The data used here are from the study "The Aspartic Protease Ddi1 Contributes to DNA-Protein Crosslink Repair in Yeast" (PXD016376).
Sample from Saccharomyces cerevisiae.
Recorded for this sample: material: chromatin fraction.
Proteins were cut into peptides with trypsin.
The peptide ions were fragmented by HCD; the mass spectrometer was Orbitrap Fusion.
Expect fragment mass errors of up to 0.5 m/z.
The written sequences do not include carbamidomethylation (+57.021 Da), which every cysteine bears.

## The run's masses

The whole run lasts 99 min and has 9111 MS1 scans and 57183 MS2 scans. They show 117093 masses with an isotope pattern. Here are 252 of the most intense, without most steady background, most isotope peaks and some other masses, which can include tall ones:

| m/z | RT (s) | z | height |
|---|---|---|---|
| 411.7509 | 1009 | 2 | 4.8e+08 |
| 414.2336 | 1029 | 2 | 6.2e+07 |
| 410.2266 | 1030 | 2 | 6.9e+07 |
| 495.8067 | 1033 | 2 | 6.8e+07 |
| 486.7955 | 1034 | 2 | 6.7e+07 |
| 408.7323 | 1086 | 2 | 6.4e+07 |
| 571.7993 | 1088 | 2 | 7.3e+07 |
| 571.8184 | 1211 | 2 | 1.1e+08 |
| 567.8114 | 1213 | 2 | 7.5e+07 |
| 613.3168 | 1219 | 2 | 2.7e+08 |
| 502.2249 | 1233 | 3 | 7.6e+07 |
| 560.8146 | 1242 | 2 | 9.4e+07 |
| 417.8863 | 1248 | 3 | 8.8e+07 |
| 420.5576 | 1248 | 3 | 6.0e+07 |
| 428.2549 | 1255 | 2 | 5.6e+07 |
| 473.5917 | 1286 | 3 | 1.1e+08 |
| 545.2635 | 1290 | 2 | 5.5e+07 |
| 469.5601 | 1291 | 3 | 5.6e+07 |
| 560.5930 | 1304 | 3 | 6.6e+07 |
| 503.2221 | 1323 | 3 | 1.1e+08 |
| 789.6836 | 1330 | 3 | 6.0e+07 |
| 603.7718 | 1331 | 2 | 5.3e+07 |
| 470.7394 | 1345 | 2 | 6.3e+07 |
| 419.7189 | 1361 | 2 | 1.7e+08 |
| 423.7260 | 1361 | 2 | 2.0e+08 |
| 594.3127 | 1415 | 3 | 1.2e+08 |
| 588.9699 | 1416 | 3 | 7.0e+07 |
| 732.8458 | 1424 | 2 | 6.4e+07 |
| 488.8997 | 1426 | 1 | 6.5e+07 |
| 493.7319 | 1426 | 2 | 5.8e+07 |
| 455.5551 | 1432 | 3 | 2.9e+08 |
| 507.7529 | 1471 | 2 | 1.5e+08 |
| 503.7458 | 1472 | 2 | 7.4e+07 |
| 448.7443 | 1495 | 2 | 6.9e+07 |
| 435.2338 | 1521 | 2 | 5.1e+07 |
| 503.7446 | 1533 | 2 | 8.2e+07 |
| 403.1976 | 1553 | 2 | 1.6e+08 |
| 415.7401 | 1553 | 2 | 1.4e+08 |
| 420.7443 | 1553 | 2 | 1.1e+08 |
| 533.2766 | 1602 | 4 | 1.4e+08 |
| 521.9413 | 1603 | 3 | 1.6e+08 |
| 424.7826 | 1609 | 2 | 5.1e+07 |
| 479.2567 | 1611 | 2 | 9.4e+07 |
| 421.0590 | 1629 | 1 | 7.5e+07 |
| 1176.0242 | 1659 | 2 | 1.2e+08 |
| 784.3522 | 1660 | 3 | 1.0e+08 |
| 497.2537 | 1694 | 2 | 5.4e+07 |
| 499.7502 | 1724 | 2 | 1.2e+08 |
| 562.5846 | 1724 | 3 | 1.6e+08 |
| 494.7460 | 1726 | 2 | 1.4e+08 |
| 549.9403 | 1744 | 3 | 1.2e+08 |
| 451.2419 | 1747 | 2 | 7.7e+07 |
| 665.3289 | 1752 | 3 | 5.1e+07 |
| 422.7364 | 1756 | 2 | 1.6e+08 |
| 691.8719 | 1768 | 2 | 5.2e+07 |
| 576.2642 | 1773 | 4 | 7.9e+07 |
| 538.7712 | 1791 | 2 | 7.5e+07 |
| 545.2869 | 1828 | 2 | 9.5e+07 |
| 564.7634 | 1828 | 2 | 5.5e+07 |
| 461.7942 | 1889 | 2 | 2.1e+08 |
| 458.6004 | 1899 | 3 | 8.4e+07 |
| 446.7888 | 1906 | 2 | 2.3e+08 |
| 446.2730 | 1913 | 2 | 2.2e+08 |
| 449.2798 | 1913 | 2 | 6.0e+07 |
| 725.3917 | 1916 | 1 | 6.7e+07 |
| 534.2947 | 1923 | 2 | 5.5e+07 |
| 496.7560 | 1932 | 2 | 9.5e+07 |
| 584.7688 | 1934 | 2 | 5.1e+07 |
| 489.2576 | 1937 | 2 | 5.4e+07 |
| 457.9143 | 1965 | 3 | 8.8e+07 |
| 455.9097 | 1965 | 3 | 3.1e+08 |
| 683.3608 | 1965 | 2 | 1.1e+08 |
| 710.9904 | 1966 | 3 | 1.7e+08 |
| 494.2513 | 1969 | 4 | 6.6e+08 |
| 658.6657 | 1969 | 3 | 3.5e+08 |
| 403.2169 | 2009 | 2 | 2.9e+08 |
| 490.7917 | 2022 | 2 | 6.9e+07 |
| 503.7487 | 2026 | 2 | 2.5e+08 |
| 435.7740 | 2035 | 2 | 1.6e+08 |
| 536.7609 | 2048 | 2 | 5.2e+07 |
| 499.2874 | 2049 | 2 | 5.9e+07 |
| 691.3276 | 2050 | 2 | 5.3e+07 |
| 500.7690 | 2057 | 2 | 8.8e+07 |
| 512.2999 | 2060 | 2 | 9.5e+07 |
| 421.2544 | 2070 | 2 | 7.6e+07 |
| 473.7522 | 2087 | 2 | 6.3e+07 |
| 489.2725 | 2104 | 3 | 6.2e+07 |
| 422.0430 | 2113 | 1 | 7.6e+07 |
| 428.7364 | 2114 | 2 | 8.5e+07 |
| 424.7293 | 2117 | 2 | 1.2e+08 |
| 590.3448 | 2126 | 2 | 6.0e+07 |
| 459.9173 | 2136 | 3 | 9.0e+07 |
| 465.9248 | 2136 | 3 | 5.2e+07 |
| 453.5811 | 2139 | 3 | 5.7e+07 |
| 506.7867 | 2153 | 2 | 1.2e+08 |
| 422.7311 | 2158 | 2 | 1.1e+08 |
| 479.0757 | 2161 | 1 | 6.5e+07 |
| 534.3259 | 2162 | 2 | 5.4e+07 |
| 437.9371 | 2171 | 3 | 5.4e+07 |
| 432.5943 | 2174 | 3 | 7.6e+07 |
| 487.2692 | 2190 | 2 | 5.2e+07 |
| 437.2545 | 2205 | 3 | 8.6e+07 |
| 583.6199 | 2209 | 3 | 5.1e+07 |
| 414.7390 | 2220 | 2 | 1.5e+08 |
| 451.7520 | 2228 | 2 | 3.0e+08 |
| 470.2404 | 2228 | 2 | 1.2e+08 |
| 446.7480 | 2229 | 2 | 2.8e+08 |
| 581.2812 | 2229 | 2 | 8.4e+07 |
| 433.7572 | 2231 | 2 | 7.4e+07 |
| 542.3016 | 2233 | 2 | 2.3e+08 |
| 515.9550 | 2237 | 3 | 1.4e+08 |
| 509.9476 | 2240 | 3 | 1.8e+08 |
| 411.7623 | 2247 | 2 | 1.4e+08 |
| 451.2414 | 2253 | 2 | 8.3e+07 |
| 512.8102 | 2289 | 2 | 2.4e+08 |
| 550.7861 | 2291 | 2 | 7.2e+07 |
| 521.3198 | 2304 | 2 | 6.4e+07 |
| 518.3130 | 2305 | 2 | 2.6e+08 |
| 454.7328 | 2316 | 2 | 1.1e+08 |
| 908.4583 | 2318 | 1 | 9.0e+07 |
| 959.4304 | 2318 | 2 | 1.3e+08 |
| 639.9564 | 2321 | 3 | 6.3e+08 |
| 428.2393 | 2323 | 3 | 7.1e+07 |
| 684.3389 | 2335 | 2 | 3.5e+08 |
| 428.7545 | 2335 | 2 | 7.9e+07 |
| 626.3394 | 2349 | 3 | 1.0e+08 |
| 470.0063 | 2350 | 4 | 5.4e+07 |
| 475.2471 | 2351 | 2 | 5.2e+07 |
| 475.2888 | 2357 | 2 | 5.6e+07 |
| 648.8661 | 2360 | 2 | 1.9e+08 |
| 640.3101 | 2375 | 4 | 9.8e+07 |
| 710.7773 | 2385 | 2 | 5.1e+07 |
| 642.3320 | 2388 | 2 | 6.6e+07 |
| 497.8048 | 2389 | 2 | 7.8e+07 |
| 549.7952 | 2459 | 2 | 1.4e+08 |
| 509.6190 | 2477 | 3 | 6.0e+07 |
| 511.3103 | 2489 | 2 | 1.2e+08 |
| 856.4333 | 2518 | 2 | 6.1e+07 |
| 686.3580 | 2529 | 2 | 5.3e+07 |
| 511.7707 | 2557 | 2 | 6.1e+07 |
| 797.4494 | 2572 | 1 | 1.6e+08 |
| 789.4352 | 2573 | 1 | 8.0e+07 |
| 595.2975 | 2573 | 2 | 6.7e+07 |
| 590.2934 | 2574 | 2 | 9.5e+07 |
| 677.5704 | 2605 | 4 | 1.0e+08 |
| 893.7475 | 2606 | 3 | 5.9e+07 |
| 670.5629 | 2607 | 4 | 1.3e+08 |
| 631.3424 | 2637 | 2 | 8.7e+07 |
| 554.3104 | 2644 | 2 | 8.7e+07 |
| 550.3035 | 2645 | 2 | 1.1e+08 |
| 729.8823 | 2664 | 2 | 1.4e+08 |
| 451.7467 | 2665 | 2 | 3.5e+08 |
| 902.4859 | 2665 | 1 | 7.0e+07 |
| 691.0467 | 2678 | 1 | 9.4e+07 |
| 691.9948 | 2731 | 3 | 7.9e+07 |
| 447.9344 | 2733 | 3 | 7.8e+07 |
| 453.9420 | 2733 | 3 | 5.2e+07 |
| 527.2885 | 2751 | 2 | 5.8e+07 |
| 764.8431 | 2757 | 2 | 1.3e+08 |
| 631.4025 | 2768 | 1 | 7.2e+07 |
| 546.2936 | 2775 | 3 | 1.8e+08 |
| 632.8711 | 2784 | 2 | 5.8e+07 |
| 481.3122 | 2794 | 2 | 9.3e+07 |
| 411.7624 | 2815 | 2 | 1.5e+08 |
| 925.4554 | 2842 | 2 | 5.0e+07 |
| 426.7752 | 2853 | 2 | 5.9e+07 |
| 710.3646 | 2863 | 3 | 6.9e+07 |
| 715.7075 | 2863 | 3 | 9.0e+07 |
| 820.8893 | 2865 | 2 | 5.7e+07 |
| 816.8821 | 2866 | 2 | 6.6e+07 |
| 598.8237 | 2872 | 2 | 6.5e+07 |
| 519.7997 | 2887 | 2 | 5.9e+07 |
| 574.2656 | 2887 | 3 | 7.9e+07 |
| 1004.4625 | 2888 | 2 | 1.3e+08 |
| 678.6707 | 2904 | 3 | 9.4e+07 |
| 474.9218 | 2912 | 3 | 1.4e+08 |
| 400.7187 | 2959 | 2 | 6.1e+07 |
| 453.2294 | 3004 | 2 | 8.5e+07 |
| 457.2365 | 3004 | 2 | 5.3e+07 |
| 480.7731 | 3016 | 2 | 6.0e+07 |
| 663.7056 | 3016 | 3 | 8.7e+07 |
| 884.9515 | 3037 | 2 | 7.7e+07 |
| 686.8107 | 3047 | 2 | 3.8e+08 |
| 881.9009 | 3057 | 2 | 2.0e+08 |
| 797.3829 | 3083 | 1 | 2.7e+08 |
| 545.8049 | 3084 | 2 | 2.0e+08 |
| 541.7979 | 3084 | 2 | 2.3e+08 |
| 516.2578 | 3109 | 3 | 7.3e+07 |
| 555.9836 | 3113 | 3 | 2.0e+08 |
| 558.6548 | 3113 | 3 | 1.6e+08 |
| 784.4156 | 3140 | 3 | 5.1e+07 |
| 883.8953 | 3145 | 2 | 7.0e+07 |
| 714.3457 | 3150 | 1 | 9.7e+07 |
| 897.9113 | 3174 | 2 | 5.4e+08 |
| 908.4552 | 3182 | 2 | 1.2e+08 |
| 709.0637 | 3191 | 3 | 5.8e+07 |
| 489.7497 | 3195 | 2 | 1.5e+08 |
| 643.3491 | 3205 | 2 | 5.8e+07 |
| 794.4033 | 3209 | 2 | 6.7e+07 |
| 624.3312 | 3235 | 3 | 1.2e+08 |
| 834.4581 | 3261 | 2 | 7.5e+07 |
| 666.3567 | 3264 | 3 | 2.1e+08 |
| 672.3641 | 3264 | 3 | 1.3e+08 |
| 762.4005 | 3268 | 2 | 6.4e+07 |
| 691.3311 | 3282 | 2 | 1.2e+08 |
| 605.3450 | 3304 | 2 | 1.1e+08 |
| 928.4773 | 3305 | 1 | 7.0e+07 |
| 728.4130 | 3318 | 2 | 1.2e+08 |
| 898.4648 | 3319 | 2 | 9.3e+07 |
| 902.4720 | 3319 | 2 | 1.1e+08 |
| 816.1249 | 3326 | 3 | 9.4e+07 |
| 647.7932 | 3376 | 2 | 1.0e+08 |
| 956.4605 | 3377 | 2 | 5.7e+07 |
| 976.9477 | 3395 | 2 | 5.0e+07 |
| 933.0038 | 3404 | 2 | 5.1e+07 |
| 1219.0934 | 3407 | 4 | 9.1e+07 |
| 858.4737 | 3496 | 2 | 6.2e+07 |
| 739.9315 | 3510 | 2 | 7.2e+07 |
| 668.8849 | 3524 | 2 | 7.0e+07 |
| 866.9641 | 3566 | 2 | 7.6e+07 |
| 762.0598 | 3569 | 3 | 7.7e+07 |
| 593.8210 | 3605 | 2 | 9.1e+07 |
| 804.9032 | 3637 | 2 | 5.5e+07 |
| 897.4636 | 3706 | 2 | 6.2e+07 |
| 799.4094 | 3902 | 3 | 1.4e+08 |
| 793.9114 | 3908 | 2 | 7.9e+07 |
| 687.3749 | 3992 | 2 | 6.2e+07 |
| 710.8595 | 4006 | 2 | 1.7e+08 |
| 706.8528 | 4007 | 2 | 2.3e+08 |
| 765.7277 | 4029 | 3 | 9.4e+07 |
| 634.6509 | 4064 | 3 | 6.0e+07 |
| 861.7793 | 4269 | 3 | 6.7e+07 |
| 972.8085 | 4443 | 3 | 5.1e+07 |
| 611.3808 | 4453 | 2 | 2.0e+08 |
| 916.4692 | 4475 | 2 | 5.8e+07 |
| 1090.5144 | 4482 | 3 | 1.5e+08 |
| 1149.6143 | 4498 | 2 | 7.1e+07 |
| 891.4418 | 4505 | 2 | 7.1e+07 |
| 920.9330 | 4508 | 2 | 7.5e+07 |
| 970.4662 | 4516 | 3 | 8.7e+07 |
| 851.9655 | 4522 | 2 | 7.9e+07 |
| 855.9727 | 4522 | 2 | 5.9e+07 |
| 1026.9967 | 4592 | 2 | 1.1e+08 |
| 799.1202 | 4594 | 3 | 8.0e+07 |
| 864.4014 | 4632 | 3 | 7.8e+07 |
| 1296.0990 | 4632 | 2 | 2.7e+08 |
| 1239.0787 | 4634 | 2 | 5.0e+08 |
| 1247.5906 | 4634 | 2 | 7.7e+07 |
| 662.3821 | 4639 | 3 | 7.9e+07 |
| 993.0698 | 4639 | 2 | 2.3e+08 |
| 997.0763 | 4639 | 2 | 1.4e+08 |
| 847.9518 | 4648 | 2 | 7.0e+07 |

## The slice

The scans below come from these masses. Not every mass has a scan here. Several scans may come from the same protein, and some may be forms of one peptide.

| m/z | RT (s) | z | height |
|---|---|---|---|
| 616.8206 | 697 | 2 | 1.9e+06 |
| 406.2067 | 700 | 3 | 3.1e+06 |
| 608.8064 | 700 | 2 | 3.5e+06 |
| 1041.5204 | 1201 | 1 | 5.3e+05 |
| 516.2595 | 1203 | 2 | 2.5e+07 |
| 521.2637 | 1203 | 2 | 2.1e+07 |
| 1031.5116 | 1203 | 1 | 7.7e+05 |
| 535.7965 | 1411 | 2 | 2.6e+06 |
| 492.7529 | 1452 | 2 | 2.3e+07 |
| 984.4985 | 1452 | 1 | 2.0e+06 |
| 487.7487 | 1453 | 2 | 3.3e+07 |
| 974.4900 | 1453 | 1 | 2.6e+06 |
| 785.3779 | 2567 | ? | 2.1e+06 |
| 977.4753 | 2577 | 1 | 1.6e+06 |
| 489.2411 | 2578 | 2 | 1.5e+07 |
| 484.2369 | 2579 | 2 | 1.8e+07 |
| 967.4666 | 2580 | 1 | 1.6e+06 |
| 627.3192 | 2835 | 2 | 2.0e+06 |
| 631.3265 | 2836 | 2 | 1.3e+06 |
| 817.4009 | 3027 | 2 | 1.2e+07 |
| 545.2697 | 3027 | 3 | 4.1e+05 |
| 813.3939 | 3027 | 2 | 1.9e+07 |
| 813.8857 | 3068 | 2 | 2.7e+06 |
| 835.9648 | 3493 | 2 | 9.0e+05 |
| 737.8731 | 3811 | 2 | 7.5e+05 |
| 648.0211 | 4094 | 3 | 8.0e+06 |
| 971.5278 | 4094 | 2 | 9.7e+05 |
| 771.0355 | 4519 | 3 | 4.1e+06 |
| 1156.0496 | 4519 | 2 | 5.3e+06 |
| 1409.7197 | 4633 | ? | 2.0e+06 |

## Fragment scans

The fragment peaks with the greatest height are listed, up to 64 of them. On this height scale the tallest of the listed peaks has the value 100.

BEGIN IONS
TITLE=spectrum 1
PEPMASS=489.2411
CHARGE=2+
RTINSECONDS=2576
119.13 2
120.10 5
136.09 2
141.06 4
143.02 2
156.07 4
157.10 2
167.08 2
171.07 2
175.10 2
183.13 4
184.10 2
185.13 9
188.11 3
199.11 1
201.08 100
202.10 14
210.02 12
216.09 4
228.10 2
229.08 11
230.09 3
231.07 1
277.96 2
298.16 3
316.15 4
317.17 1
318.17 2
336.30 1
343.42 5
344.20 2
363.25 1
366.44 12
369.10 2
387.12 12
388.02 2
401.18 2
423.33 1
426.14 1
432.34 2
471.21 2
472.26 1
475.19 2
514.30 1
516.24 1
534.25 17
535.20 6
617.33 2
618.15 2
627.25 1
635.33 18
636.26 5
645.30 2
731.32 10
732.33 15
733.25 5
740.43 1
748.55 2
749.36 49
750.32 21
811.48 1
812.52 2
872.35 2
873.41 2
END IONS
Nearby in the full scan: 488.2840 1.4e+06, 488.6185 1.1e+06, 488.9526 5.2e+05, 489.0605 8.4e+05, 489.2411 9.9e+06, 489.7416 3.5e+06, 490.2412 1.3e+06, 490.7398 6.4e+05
Fragment annotation: imm. F = 120.10; y1 = 185.13; a2 = 201.08; b2 = 229.08; y2-H2O = 298.16; y2 = 316.15; y6-H2O 2+ = 366.44; y3-H2O = 369.10; y3 = 387.12; y3 isotope = 388.02; y4 = 534.25; y4 isotope = 535.20; y5-H2O = 617.33; y5 = 635.33; y5 isotope = 636.26; y6-H2O = 731.32; y6-NH3 = 732.33; y6-NH3 isotope = 733.25; y6 = 749.36; y6 isotope = 750.32
Call: DINTFAMR(+10) (99%)

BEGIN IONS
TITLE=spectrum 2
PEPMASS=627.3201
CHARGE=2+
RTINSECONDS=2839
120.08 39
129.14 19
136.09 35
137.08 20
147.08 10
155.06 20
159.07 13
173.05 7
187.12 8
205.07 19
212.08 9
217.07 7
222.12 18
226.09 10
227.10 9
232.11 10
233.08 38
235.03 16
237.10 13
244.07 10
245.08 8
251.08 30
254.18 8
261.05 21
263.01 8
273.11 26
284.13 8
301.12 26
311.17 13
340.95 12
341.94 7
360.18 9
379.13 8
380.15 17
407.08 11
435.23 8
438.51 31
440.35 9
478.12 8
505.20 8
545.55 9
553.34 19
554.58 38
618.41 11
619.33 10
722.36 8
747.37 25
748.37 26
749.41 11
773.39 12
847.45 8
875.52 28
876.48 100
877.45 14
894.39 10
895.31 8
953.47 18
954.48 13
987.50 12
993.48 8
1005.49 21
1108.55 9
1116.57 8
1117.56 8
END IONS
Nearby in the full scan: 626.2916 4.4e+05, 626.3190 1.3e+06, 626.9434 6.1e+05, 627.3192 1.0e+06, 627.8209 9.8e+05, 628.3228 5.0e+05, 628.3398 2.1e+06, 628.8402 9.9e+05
Fragment annotation: imm. F = 120.08; y1-H2O = 129.14; imm. Y = 136.09; y1 = 147.08; y2-NH3 = 244.07; y2 = 261.05; a2 = 273.11; b2-NH3 = 284.13; b2 = 301.12; y3 = 360.18; b4 = 505.20; b9 2+ = 554.58; b6 = 747.37; b7-H2O = 876.48; b7-H2O isotope = 877.45; b7 = 894.39; y8 = 953.47; y8 isotope = 954.48; b8 = 993.48; y9 = 1116.57
Call: HYGFLEFVNK (99%)

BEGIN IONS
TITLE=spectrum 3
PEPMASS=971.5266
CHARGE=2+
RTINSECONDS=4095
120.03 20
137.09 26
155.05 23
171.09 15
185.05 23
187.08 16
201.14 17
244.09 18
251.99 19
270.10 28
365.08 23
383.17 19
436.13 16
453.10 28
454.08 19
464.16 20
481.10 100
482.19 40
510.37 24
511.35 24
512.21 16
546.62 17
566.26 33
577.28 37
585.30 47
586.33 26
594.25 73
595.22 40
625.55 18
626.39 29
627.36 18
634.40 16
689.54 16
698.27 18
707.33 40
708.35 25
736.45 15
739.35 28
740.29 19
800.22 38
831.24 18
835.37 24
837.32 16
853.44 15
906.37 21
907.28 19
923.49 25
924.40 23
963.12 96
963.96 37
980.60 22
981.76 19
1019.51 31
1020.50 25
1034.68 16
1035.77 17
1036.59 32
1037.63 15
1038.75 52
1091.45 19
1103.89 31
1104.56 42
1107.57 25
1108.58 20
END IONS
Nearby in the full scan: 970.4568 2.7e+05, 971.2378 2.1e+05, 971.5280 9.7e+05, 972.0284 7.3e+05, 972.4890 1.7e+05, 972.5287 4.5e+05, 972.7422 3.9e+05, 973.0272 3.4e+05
Fragment annotation: y1-H2O = 137.09; y1 = 155.05; y2 = 270.10; y3 = 383.17; b4-NH3 = 464.16; b4 = 481.10; b4 isotope = 482.19; y4 = 511.35; a5 = 566.26; b5-NH3 = 577.28; b5 = 594.25; y5 = 626.39; b6 = 707.33; y6 = 739.35; y14 2+ = 800.22; b7 = 835.37; b8 = 906.37; y8 = 923.49; b9 = 1019.51; b9 isotope = 1020.50; y9 = 1036.59; y9 isotope = 1037.63; y10 = 1107.57; y10 isotope = 1108.58
Call: NDNHIIQAIALLDQLDK(+8) (99%)

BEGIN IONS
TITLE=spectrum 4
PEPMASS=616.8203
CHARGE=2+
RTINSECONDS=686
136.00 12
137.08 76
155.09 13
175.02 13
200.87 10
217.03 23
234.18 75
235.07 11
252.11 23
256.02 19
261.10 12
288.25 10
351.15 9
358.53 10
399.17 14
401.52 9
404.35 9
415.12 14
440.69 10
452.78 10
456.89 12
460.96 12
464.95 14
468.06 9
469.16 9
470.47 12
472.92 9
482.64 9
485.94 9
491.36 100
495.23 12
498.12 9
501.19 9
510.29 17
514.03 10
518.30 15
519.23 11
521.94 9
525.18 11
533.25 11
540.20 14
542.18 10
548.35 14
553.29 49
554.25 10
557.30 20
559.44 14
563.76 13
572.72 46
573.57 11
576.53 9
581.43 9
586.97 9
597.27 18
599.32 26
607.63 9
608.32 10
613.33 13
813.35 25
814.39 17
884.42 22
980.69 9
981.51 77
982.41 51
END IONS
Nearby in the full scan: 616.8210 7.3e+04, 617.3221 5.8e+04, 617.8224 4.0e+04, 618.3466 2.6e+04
Fragment annotation: y1-H2O = 137.08; y1 = 155.09; b2-H2O = 234.18; b2 = 252.11; y2 = 256.02; y9 2+ or b5 = 491.36; y10 2+ = 559.44; y5 = 613.33; y7 = 813.35; y8 = 884.42; y9 = 981.51; y9 isotope = 982.41
Call: DK(+8)PAAEVEETK(+8) (99%)

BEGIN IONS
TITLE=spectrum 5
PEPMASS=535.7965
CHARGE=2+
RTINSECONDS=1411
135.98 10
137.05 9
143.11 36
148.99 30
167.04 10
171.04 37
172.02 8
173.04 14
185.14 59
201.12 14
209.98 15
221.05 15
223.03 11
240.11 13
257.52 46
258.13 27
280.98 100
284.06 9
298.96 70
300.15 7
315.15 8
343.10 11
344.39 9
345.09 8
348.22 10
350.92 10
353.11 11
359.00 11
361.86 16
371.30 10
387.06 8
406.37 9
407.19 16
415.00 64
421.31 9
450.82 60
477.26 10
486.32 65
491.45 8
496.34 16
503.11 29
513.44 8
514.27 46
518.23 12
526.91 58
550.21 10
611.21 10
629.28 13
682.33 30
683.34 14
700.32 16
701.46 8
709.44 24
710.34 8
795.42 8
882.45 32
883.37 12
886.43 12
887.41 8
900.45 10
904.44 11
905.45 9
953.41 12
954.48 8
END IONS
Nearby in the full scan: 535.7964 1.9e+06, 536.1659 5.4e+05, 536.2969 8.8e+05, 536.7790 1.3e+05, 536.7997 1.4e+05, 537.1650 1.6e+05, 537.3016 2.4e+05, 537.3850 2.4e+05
Fragment annotation: imm. Y = 135.98; a2 = 143.11; y1-H2O = 167.04; b2 = 171.04; y1 = 185.14; b3-H2O = 240.11; b3 = 258.13; y4 2+ = 315.15; b4-H2O = 353.11; b4 = 371.30; y6 2+ = 407.19; y7 2+ = 450.82; y8 2+ = 486.32; y3-H2O = 496.34; y3 = 514.27; prec-H2O 2+ = 526.91; y4 = 629.28; y5-H2O = 682.33; y5 = 700.32; y5 isotope = 701.46; y6-H2O = 795.42; b8 = 886.43; b8 isotope = 887.41; y7 = 900.45
Call: VASLADYR(+10)R(+10) (99%)

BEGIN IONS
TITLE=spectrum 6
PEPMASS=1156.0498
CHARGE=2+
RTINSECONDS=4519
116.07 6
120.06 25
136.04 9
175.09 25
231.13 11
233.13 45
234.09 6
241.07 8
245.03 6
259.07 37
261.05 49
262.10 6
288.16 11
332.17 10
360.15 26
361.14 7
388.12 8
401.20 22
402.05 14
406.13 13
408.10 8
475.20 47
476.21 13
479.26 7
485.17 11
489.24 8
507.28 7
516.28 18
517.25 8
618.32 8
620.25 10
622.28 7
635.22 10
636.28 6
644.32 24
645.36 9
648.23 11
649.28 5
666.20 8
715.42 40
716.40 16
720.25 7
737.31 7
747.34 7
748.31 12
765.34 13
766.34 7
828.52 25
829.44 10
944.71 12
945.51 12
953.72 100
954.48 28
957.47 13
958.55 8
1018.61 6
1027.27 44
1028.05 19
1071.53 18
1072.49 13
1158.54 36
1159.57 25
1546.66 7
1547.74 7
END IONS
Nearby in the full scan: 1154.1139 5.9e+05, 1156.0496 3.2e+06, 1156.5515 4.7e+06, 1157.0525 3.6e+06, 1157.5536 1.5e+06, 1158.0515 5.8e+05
Fragment annotation: imm. F = 120.06; imm. Y = 136.04; y1 = 175.09; a2 = 231.13; b2-H2O = 241.07; b2 = 259.07; y2 = 288.16; b3-H2O = 388.12; y3 = 401.20; b3 = 406.13; a4 = 475.20; b4-H2O = 485.17; y4 = 516.28; y4 isotope = 517.25; y5 = 644.32; y5 isotope = 645.36; b5-H2O = 648.23; b5-H2O isotope = 649.28; b5 = 666.20; y6 = 715.42; y6 isotope = 716.40; a6 = 737.31; b6-H2O = 747.34; b6-NH3 = 748.31; b6 = 765.34; b6 isotope = 766.34; y7 = 828.52; y7 isotope = 829.44; y16 2+ = 953.72; y8 = 957.47; y8 isotope = 958.55; y17 2+ = 1027.27; y9 = 1071.53; y9 isotope = 1072.49; y10 = 1158.54; y10 isotope = 1159.57; y13 = 1546.66; y13 isotope = 1547.74
Call: EEFPYVDCISNELAQDLIR (99%)

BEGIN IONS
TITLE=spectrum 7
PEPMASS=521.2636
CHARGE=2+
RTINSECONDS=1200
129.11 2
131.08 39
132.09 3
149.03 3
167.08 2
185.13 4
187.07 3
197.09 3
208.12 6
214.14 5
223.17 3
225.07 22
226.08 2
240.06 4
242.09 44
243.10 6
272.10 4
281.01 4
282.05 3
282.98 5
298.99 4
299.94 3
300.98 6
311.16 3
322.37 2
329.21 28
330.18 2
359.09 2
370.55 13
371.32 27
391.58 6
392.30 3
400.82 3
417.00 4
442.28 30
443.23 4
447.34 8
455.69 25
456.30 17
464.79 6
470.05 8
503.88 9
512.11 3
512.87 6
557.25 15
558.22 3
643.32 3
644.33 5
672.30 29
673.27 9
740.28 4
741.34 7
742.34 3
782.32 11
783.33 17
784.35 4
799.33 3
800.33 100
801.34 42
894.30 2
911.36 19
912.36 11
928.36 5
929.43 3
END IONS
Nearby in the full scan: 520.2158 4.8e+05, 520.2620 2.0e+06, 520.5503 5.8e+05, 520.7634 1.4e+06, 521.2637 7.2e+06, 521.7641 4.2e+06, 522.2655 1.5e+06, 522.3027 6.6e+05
Fragment annotation: y1-H2O = 167.08; y1 = 185.13; a2 = 214.14; b2-NH3 = 225.07; b2 = 242.09; y2 = 272.10; y3-H2O = 311.16; y3 = 329.21; y4 = 442.28; y4 isotope = 443.23; y8-H2O 2+ = 455.69; y5 = 557.25; y5 isotope = 558.22; y6 = 672.30; y6 isotope = 673.27; y7-H2O = 782.32; y7-NH3 = 783.33; y7-NH3 isotope = 784.35; y7 = 800.33; y7 isotope = 801.34; y8-NH3 = 911.36; y8-NH3 isotope = 912.36; y8 = 928.36; y8 isotope = 929.43
Call: LQQDDIGSR(+10) (99%)

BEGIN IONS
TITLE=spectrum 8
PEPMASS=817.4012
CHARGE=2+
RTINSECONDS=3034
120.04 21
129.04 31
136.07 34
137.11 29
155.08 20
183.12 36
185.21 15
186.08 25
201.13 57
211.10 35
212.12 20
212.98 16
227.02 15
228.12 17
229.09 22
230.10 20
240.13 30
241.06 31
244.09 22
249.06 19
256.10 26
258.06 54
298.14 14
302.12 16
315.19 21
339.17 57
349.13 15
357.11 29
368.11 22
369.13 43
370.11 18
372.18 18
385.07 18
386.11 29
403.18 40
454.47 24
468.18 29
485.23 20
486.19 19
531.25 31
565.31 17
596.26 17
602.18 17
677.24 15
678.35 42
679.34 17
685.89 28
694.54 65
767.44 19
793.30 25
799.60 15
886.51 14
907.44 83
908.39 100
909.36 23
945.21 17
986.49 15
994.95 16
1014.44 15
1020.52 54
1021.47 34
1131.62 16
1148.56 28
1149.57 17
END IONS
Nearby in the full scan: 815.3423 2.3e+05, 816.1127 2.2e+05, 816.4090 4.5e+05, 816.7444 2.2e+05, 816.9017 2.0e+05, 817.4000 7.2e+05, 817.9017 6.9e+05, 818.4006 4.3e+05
Fragment annotation: imm. F = 120.04; y1 = 155.08; a2 = 201.13; b2-H2O = 211.10; b2 = 229.09; y2 = 256.10; b3-H2O = 339.17; b3 = 357.11; y3 = 403.18; y8 2+ = 454.47; b4-H2O = 468.18; b4 = 486.19; y5 = 531.25; b5-H2O = 596.26; y6 = 678.35; y6 isotope = 679.34; y7 = 793.30; y8 = 907.44; y9 = 1020.52; y9 isotope = 1021.47; y10 = 1148.56; y10 isotope = 1149.57
Call: EVQEQINDFGAFTK(+8) (99%)

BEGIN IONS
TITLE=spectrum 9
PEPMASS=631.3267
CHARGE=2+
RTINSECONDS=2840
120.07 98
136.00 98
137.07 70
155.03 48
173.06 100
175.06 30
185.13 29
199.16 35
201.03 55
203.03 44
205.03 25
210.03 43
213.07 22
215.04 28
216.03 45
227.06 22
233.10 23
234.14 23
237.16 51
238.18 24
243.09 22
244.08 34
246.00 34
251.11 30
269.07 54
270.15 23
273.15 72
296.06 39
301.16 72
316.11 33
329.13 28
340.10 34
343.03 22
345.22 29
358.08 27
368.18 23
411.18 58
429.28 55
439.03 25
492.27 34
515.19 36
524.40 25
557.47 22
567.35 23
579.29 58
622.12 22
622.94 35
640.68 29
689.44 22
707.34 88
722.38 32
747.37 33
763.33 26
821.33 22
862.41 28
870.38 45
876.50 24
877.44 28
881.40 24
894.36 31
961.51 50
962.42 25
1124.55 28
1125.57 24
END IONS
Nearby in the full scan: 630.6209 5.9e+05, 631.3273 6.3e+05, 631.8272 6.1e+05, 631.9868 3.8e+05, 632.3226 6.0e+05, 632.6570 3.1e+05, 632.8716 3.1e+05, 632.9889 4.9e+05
Relative to scan 2, this peptide measures about 8.01 Da heavier. Recurring here: scan 2's b2, b6 and b7. Moved by the same mass: that scan's y1 to 155.03, y2 to 269.07, y3 to 368.18, y8 to 961.51, y9 to 1124.55.
Fragment annotation: imm. F = 120.07; imm. Y = 136.00; y1 = 155.03; y2-H2O = 251.11; y2 = 269.07; a2 = 273.15; b2 = 301.16; b3-H2O = 340.10; b3 = 358.08; y3 = 368.18; y4 = 515.19; prec-H2O 2+ = 622.12; b6 = 747.37; b7 = 894.36; y8 = 961.51; y8 isotope = 962.42; y9 = 1124.55; y9 isotope = 1125.57
Call: HYGFLEFVNK(+8) (99%)

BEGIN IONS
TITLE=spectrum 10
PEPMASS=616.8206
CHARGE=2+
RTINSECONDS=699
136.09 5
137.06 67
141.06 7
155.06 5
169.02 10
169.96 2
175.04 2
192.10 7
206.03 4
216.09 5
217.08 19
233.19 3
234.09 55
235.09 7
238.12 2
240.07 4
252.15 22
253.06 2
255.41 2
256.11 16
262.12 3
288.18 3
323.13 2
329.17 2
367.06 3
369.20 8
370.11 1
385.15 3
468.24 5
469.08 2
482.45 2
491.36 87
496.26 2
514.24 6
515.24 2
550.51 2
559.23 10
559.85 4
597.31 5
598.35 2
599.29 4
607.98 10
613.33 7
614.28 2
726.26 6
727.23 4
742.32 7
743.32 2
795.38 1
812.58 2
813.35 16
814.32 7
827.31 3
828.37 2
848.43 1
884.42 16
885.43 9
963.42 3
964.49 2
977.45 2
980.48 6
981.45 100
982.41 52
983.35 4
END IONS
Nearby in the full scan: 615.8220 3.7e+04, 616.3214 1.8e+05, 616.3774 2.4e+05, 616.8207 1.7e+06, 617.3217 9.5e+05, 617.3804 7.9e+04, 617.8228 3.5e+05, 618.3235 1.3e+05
Same precursor as scan 4 and at about the same time. Shared peaks include that scan's b2, y1, y2, y5, y7, y8, y9 and y10 2+.
Fragment annotation: y1-H2O = 137.06; y1 = 155.06; b2-H2O = 234.09; y2-H2O = 238.12; b2 = 252.15; y2 = 256.11; y3 = 385.15; y9 2+ or b5 = 491.36; y4 = 514.24; y4 isotope = 515.24; y10 2+ = 559.23; prec-H2O 2+ = 607.98; y5 = 613.33; y5 isotope = 614.28; y6 = 742.32; y6 isotope = 743.32; y7-H2O = 795.38; y7 = 813.35; y7 isotope = 814.32; b8 = 848.43; y8 = 884.42; y8 isotope = 885.43; y9-H2O = 963.42; b9 = 977.45; y9 = 981.45; y9 isotope = 982.41
Call: DK(+8)PAAEVEETK(+8) (99%)

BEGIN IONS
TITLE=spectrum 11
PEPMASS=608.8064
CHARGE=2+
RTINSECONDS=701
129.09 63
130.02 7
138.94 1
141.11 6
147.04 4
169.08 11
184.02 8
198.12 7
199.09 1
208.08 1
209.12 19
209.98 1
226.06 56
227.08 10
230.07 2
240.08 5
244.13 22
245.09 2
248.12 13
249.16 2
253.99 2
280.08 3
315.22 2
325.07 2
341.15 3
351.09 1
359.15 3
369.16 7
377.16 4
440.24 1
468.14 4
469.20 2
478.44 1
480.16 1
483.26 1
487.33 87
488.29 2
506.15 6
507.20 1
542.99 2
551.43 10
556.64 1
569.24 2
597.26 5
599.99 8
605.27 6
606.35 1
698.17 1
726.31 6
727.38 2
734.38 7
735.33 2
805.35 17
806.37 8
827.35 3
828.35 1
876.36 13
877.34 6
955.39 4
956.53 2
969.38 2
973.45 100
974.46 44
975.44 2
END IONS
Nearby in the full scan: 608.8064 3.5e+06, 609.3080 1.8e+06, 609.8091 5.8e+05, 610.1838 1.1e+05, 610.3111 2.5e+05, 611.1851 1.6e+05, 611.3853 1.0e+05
Fragment annotation: y1-H2O = 129.09; y1 = 147.04; b2-H2O = 226.06; b2 = 244.13; y2 = 248.12; b3 = 341.15; y3-H2O = 359.15; y3 = 377.16; b5 = 483.26; y9 2+ = 487.33; y4 = 506.15; y4 isotope = 507.20; y10 2+ = 551.43; prec-H2O 2+ = 599.99; y5 = 605.27; y5 isotope = 606.35; y6 = 734.38; y6 isotope = 735.33; y7 = 805.35; y7 isotope = 806.37; y8 = 876.36; y8 isotope = 877.34; y9-H2O = 955.39; y9-H2O isotope = 956.53; b9 = 969.38; y9 = 973.45; y9 isotope = 974.46
Call: DKPAAEVEETK (99%)

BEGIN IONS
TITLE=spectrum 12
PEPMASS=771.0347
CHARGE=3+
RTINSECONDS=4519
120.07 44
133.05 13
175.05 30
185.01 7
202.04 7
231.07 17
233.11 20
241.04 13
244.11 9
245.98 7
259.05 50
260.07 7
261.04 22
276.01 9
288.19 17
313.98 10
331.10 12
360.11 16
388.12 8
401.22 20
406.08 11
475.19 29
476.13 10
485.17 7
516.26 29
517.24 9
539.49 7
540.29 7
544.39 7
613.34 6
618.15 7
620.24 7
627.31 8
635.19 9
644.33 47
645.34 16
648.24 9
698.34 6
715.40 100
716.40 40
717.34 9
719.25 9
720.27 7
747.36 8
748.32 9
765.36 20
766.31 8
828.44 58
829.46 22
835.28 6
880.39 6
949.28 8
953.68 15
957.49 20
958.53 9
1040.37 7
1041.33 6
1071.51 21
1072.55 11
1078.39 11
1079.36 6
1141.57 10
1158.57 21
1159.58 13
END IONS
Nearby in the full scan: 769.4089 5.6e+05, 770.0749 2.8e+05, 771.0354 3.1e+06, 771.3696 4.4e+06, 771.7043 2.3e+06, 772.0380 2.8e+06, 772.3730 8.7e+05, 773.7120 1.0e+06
The same neutral mass as scan 6, at another charge and at about the same time. Shared peaks include scan 6's y4, y5, y6, y7, y8, y9, y10 and y16 2+.
Fragment annotation: imm. F = 120.07; y1 = 175.05; a2 = 231.07; b2-H2O = 241.04; b2 = 259.05; y2 = 288.19; b3-H2O = 388.12; y3 = 401.22; b3 = 406.08; a4 = 475.19; b4-H2O = 485.17; y4 = 516.26; y4 isotope = 517.24; y5-NH3 or y11-H2O 2+ = 627.31; y5 = 644.33; y5 isotope = 645.34; b5-H2O = 648.24; y6-NH3 = 698.34; y6 = 715.40; b6-H2O = 747.36; y7 = 828.44; y7 isotope = 829.46; b7 = 880.39; y16 2+ = 953.68; y8 = 957.49; y8 isotope = 958.53; b8 = 1040.37; y9 = 1071.51; y9 isotope = 1072.55; y10-NH3 = 1141.57; y10 = 1158.57; y10 isotope = 1159.58
Call: EEFPYVDCISNELAQDLIR (99%)

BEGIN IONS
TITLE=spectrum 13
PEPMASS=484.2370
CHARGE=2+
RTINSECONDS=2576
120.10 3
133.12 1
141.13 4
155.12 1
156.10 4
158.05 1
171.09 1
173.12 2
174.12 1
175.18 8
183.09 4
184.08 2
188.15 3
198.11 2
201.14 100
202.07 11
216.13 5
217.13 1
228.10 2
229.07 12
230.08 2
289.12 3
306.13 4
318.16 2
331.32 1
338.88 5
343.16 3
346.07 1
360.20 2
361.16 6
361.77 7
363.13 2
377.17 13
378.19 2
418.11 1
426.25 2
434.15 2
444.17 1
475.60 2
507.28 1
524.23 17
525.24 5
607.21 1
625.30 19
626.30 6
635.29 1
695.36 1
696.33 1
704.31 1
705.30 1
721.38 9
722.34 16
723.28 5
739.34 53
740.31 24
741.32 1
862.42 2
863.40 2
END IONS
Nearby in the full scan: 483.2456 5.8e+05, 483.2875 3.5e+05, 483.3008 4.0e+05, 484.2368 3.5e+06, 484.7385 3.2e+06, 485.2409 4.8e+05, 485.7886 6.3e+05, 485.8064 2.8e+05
Compared with scan 1, this peptide measures about 10.01 Da lighter. The peaks in common include that scan's b2. Moved by the same mass: scan 1's y1 to 175.18, y2 to 306.13, y3 to 377.17, y4 to 524.23, y5 to 625.30.
Fragment annotation: imm. F = 120.10; y1 = 175.18; a2 = 201.14; b2 = 229.07; y2-NH3 = 289.12; y2 = 306.13; b3 = 343.16; y3-NH3 = 360.20; y6-H2O 2+ = 361.16; y3 = 377.17; y3 isotope = 378.19; y4 = 524.23; y4 isotope = 525.24; y5 = 625.30; y5 isotope = 626.30; y6-H2O = 721.38; y6-NH3 = 722.34; y6-NH3 isotope = 723.28; y6 = 739.34; y6 isotope = 740.31
Call: DINTFAMR (99%)

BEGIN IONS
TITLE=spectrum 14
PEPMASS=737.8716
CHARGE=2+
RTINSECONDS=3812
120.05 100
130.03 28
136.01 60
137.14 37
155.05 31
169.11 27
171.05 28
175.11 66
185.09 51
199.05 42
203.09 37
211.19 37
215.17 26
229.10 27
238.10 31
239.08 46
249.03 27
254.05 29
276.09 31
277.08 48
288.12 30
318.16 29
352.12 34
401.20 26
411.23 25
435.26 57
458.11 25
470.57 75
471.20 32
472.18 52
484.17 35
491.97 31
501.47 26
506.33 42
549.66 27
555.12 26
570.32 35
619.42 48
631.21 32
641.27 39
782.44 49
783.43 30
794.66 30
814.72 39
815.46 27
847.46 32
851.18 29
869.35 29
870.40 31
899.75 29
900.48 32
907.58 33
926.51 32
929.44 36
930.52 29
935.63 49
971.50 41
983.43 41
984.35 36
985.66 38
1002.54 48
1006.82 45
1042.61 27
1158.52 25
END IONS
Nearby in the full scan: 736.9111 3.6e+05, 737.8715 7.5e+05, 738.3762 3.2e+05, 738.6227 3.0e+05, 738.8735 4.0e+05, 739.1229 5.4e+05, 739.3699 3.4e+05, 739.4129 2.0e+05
Fragment annotation: imm. F = 120.05; imm. Y = 136.01; y1 or a2 = 175.11; b2-H2O = 185.09; b2 = 203.09; y2 = 288.12; y3 = 401.20; y4 = 472.18; y5 = 619.42; y6 = 782.44; y6 isotope = 783.43; y7 = 929.44; y9 = 1158.52
Call: TTNNDFYFALLR (99%)

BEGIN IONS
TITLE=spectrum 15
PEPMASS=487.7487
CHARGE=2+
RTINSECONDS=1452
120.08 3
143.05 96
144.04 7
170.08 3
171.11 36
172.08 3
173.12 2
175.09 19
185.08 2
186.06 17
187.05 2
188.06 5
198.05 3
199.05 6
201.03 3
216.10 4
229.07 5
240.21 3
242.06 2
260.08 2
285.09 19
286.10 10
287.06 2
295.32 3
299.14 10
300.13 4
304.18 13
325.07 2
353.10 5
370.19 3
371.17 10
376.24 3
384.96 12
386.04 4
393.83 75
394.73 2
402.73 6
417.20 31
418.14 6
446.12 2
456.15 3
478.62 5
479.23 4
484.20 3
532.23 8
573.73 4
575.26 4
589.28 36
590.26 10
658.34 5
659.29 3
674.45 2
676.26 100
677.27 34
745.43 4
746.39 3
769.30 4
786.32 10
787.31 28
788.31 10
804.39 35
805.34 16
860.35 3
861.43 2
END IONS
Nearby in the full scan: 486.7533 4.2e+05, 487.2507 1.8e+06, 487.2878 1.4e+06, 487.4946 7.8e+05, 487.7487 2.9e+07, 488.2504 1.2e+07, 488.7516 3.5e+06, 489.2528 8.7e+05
Fragment annotation: a2 = 143.05; b2 = 171.11; y1 = 175.09; b3 = 299.14; y2 = 304.18; y7-H2O 2+ = 393.83; y3 = 417.20; y3 isotope = 418.14; y4 = 532.23; y5 = 589.28; y5 isotope = 590.26; y6-H2O = 658.34; y6 = 676.26; y6 isotope = 677.27; y7-H2O = 786.32; y7-NH3 = 787.31; y7-NH3 isotope = 788.31; y7 = 804.39; y7 isotope = 805.34
Call: GLQSGDLER (99%)

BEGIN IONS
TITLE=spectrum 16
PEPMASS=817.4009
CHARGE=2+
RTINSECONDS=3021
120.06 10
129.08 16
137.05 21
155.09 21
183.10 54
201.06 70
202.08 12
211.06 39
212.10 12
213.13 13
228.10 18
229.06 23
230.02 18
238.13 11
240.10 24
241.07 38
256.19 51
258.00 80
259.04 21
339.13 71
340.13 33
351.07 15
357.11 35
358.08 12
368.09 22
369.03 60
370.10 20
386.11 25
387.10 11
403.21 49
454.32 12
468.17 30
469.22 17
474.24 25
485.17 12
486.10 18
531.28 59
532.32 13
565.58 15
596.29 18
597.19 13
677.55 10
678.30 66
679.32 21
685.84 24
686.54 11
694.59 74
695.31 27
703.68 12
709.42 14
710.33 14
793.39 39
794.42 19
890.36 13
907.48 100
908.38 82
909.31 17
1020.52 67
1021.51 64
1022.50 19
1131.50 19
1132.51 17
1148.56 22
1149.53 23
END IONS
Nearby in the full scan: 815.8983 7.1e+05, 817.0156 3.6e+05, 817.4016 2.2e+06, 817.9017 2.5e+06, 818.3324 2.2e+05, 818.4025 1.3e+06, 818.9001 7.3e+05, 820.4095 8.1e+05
The same precursor as scan 8 and at about the same time. The peaks in common include that scan's y3, y5, y6, y7, y8, y8 2+, y9 and y10.
Fragment annotation: imm. F = 120.06; y1-H2O = 137.05; y1 = 155.09; a2 = 201.06; b2-H2O = 211.06; b2 = 229.06; y2-H2O = 238.13; y2 = 256.19; b3-H2O = 339.13; b3 = 357.11; b3 isotope = 358.08; y3 = 403.21; y8 2+ = 454.32; b4-H2O = 468.17; y4 = 474.24; b4 = 486.10; y5 = 531.28; y5 isotope = 532.32; b5-H2O = 596.29; y6 = 678.30; y6 isotope = 679.32; b6-H2O = 709.42; b6-NH3 = 710.33; y7 = 793.39; y7 isotope = 794.42; y8-NH3 = 890.36; y8 = 907.48; y9 = 1020.52; y10-NH3 = 1131.50; y10-NH3 isotope = 1132.51; y10 = 1148.56
Call: EVQEQINDFGAFTK(+8) (99%)

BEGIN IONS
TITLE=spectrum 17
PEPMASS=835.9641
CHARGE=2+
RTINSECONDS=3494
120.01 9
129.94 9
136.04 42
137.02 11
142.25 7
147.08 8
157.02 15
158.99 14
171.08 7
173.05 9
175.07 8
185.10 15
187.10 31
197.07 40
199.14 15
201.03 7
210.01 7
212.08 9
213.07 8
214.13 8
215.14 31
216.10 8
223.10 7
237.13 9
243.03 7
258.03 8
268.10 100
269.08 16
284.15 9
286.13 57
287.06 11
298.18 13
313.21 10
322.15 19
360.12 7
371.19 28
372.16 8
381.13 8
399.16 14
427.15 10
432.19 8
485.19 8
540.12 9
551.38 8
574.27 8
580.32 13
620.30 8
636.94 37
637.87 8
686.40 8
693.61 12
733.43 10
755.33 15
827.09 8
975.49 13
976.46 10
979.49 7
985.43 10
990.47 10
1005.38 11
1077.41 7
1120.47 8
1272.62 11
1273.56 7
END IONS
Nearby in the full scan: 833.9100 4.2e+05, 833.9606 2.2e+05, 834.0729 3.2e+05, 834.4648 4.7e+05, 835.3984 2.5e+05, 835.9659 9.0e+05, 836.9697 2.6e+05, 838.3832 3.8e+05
Fragment annotation: y1 = 147.08; a2 = 187.10; b2-H2O = 197.07; b2 = 215.14; y2-H2O or a3 = 258.03; b3-H2O = 268.10; b3 = 286.13; a4 = 371.19; b4-H2O = 381.13; b4 = 399.16; y5 = 620.30; y11 2+ = 636.94; y12 2+ = 693.61; y6 = 733.43; prec-H2O 2+ = 827.09; y8 = 975.49; y8 isotope = 976.46; y11 = 1272.62; y11 isotope = 1273.56
Call: ITALPTVELLQSEEK (99%)

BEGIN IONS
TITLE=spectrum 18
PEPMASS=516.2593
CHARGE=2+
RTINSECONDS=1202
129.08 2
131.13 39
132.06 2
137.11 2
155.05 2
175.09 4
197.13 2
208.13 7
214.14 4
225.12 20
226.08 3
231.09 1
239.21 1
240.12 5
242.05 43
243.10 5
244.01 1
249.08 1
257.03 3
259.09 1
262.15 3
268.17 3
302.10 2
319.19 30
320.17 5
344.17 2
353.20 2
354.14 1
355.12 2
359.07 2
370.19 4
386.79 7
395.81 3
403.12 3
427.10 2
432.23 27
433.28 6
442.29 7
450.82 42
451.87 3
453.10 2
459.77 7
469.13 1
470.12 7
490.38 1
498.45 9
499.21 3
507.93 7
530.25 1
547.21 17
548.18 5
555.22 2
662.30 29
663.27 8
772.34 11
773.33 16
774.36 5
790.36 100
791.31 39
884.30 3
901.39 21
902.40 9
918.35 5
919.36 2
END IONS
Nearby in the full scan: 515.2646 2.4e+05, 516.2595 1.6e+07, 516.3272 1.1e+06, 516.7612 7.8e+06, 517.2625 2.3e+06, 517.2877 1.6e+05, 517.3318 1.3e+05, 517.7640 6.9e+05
Compared with scan 7, this peptide measures about 10.01 Da lighter. The peaks in common include scan 7's b2. Shifted by that mass: scan 7's y1 to 175.09, y2 to 262.15, y3 to 319.19, y4 to 432.23, y5 to 547.21.
Fragment annotation: y1 = 175.09; a2 = 214.14; b2-NH3 = 225.12; b2 = 242.05; y2 = 262.15; y3-NH3 = 302.10; y3 = 319.19; b3-NH3 = 353.20; b3 = 370.19; y7 2+ = 395.81; y4 = 432.23; y4 isotope = 433.28; y8-H2O 2+ = 450.82; y8 2+ = 459.77; y5 = 547.21; y5 isotope = 548.18; y6 = 662.30; y6 isotope = 663.27; y7-H2O = 772.34; y7-NH3 = 773.33; y7-NH3 isotope = 774.36; y7 = 790.36; y7 isotope = 791.31; y8-NH3 = 901.39; y8-NH3 isotope = 902.40; y8 = 918.35; y8 isotope = 919.36
Call: LQQDDIGSR (99%)

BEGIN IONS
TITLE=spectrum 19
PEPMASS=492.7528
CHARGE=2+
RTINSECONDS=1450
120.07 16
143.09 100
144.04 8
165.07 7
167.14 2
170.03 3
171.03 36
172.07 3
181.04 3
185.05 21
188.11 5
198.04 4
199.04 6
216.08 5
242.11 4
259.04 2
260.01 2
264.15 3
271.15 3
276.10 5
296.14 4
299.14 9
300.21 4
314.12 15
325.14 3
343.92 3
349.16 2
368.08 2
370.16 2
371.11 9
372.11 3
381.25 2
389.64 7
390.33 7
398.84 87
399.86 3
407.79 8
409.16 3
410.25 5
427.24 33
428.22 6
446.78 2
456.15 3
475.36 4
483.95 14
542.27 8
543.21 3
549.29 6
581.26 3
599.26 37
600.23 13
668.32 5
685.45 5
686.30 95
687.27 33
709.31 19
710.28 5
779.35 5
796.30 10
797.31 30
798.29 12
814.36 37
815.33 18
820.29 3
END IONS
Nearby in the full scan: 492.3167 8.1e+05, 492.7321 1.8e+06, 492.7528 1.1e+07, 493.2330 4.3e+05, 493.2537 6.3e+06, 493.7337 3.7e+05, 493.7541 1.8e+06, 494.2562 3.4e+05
Relative to scan 15, this peptide measures about 10.01 Da heavier. Recurring here: scan 15's b2 and b3. Moved by the same mass: that scan's y1 to 185.05, y2 to 314.12, y3 to 427.24, y4 to 542.27, y5 to 599.26.
Fragment annotation: a2 = 143.09; y1-H2O = 167.14; b2 = 171.03; y1 = 185.05; a3 = 271.15; y2-H2O = 296.14; b3 = 299.14; y2 = 314.12; b4-H2O = 368.08; y7-H2O 2+ = 398.84; y7 2+ = 407.79; y3-NH3 = 410.25; y3 = 427.24; y3 isotope = 428.22; prec-H2O 2+ = 483.95; y4 = 542.27; y4 isotope = 543.21; y5-H2O = 581.26; y5 = 599.26; y5 isotope = 600.23; y6-H2O = 668.32; y6 = 686.30; y6 isotope = 687.27; y7-H2O = 796.30; y7-NH3 = 797.31; y7-NH3 isotope = 798.29; y7 = 814.36; y7 isotope = 815.33
Call: GLQSGDLER(+10) (99%)

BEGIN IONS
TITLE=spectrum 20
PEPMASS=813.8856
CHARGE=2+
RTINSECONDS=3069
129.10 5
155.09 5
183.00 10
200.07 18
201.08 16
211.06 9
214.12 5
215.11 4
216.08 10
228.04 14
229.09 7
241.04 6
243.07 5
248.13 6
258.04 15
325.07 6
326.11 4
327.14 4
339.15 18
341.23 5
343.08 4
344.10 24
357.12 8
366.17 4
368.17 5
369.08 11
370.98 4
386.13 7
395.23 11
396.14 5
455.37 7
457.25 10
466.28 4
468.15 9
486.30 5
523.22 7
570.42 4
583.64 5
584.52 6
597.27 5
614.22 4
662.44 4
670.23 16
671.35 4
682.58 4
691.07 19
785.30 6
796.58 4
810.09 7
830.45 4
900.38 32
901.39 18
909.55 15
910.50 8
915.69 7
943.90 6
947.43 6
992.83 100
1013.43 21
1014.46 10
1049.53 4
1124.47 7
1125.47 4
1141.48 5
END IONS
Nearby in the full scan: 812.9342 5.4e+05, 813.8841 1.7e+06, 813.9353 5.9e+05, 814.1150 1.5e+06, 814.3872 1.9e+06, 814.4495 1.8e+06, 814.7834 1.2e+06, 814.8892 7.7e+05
Compared with scan 16, the neutral mass is about 7.03 Da lighter. Shared peaks include scan 16's b2, b3 and b4. Moved by the same mass: that scan's y8 to 900.38, y9 to 1013.43, y10 to 1141.48.
Fragment annotation: y1-H2O = 129.10; b2-H2O = 211.06; b2 = 229.09; y2 = 248.13; b3-H2O = 339.15; b3 = 357.12; y3 = 395.23; y4 = 466.28; b4-H2O = 468.15; b4 = 486.30; y5 = 523.22; b5-NH3 = 597.27; b5 = 614.22; y6 = 670.23; y6 isotope = 671.35; y7 = 785.30; y8 = 900.38; y8 isotope = 901.39; y9 = 1013.43; y9 isotope = 1014.46; y10-NH3 = 1124.47; y10-NH3 isotope = 1125.47; y10 = 1141.48
Call: EVQEQIN(deam)DFGAFTK (99%)

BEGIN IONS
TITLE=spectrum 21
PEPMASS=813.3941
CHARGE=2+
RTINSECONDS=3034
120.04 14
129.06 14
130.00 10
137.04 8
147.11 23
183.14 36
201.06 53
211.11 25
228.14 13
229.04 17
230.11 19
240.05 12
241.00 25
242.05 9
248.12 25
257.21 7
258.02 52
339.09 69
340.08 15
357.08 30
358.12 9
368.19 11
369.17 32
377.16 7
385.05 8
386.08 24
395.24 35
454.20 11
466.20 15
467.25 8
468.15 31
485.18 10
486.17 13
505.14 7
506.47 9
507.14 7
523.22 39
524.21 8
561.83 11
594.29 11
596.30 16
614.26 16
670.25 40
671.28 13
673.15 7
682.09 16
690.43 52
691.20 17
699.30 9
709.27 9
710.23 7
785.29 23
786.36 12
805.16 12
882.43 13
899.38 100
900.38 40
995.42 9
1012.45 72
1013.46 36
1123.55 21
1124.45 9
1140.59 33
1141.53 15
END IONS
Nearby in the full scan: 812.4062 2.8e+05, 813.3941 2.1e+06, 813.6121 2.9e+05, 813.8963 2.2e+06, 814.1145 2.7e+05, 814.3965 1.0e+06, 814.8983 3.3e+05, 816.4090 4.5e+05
Against scan 20, the neutral mass is about 0.98 Da lighter. Recurring here: that scan's b4, b5, y2, y3, y4, y5, y6 and y7.
Fragment annotation: imm. F = 120.04; y1-H2O = 129.06; y1 = 147.11; a2 = 201.06; b2-H2O = 211.11; b2 = 229.04; y2-H2O = 230.11; y2 = 248.12; b3-H2O = 339.09; b3 = 357.08; b3 isotope = 358.12; y3-H2O = 377.16; y3 = 395.24; y4 = 466.20; b4-H2O = 468.15; b4 = 486.17; y5-H2O = 505.14; y9 2+ = 507.14; y5 = 523.22; y5 isotope = 524.21; b5-H2O = 596.30; b5 = 614.26; y6 = 670.25; y6 isotope = 671.28; a6 or y12 2+ = 699.30; b6-H2O = 709.27; y7 = 785.29; y7 isotope = 786.36; y8 = 899.38; y8 isotope = 900.38; y9-NH3 = 995.42; y9 = 1012.45; y9 isotope = 1013.46; y10 = 1140.59; y10 isotope = 1141.53
Call: EVQEQINDFGAFTK (99%)

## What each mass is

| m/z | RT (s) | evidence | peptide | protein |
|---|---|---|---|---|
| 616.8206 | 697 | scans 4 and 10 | DK(+8)PAAEVEETK(+8) | NOP56 |
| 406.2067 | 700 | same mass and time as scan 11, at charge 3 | DKPAAEVEETK | NOP56 |
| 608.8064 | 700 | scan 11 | DKPAAEVEETK | NOP56 |
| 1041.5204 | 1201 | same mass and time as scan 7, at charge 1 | LQQDDIGSR(+10) | NOP56 |
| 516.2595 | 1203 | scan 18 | LQQDDIGSR | NOP56 |
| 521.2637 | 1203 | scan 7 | LQQDDIGSR(+10) | NOP56 |
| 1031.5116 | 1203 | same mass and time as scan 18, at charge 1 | LQQDDIGSR | NOP56 |
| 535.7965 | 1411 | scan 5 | VASLADYR(+10)R(+10) | NOP56 |
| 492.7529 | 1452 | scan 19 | GLQSGDLER(+10) | NOP56 |
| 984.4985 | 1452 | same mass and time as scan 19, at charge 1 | GLQSGDLER(+10) | NOP56 |
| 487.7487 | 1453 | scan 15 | GLQSGDLER | NOP56 |
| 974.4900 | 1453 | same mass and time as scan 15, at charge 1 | GLQSGDLER | NOP56 |
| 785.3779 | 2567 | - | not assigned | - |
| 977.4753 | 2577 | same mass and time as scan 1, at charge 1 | DINTFAMR(+10) | NOP56 |
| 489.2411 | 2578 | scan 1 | DINTFAMR(+10) | NOP56 |
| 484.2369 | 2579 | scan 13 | DINTFAMR | NOP56 |
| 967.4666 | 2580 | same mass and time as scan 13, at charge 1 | DINTFAMR | NOP56 |
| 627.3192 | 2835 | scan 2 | HYGFLEFVNK | NOP15 |
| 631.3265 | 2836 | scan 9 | HYGFLEFVNK(+8) | NOP15 |
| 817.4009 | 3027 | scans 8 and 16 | EVQEQINDFGAFTK(+8) | NOP56 |
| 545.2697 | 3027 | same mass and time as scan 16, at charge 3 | EVQEQINDFGAFTK(+8) | NOP56 |
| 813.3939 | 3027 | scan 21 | EVQEQINDFGAFTK | NOP56 |
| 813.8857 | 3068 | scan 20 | EVQEQIN(deam)DFGAFTK | NOP56 |
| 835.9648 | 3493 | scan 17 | ITALPTVELLQSEEK | TAF3 |
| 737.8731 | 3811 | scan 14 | TTNNDFYFALLR | TAF3 |
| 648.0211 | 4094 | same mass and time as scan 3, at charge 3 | NDNHIIQAIALLDQLDK(+8) | NOP56 |
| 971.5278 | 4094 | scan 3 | NDNHIIQAIALLDQLDK(+8) | NOP56 |
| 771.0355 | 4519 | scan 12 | EEFPYVDCISNELAQDLIR | NOP56 |
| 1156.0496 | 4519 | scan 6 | EEFPYVDCISNELAQDLIR | NOP56 |
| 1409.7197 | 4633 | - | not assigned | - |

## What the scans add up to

- Scans 1, 3, 4, 5, 6, 7, 8, 10, 11, 12, 13, 15, 16, 18, 19, 20 and 21: 8 peptides of Nucleolar protein 56 (NOP56, Q12460). These scans cover residues 22-30, 33-46, 111-129, 141-149, 170-194, 278-286 and 438-448 of its 504 residues.
- Scans 14 and 17: 2 peptides of Transcription initiation factor TFIID subunit 3 (TAF3, Q12297). These scans cover residues 2-13 and 119-133 of its 353 residues.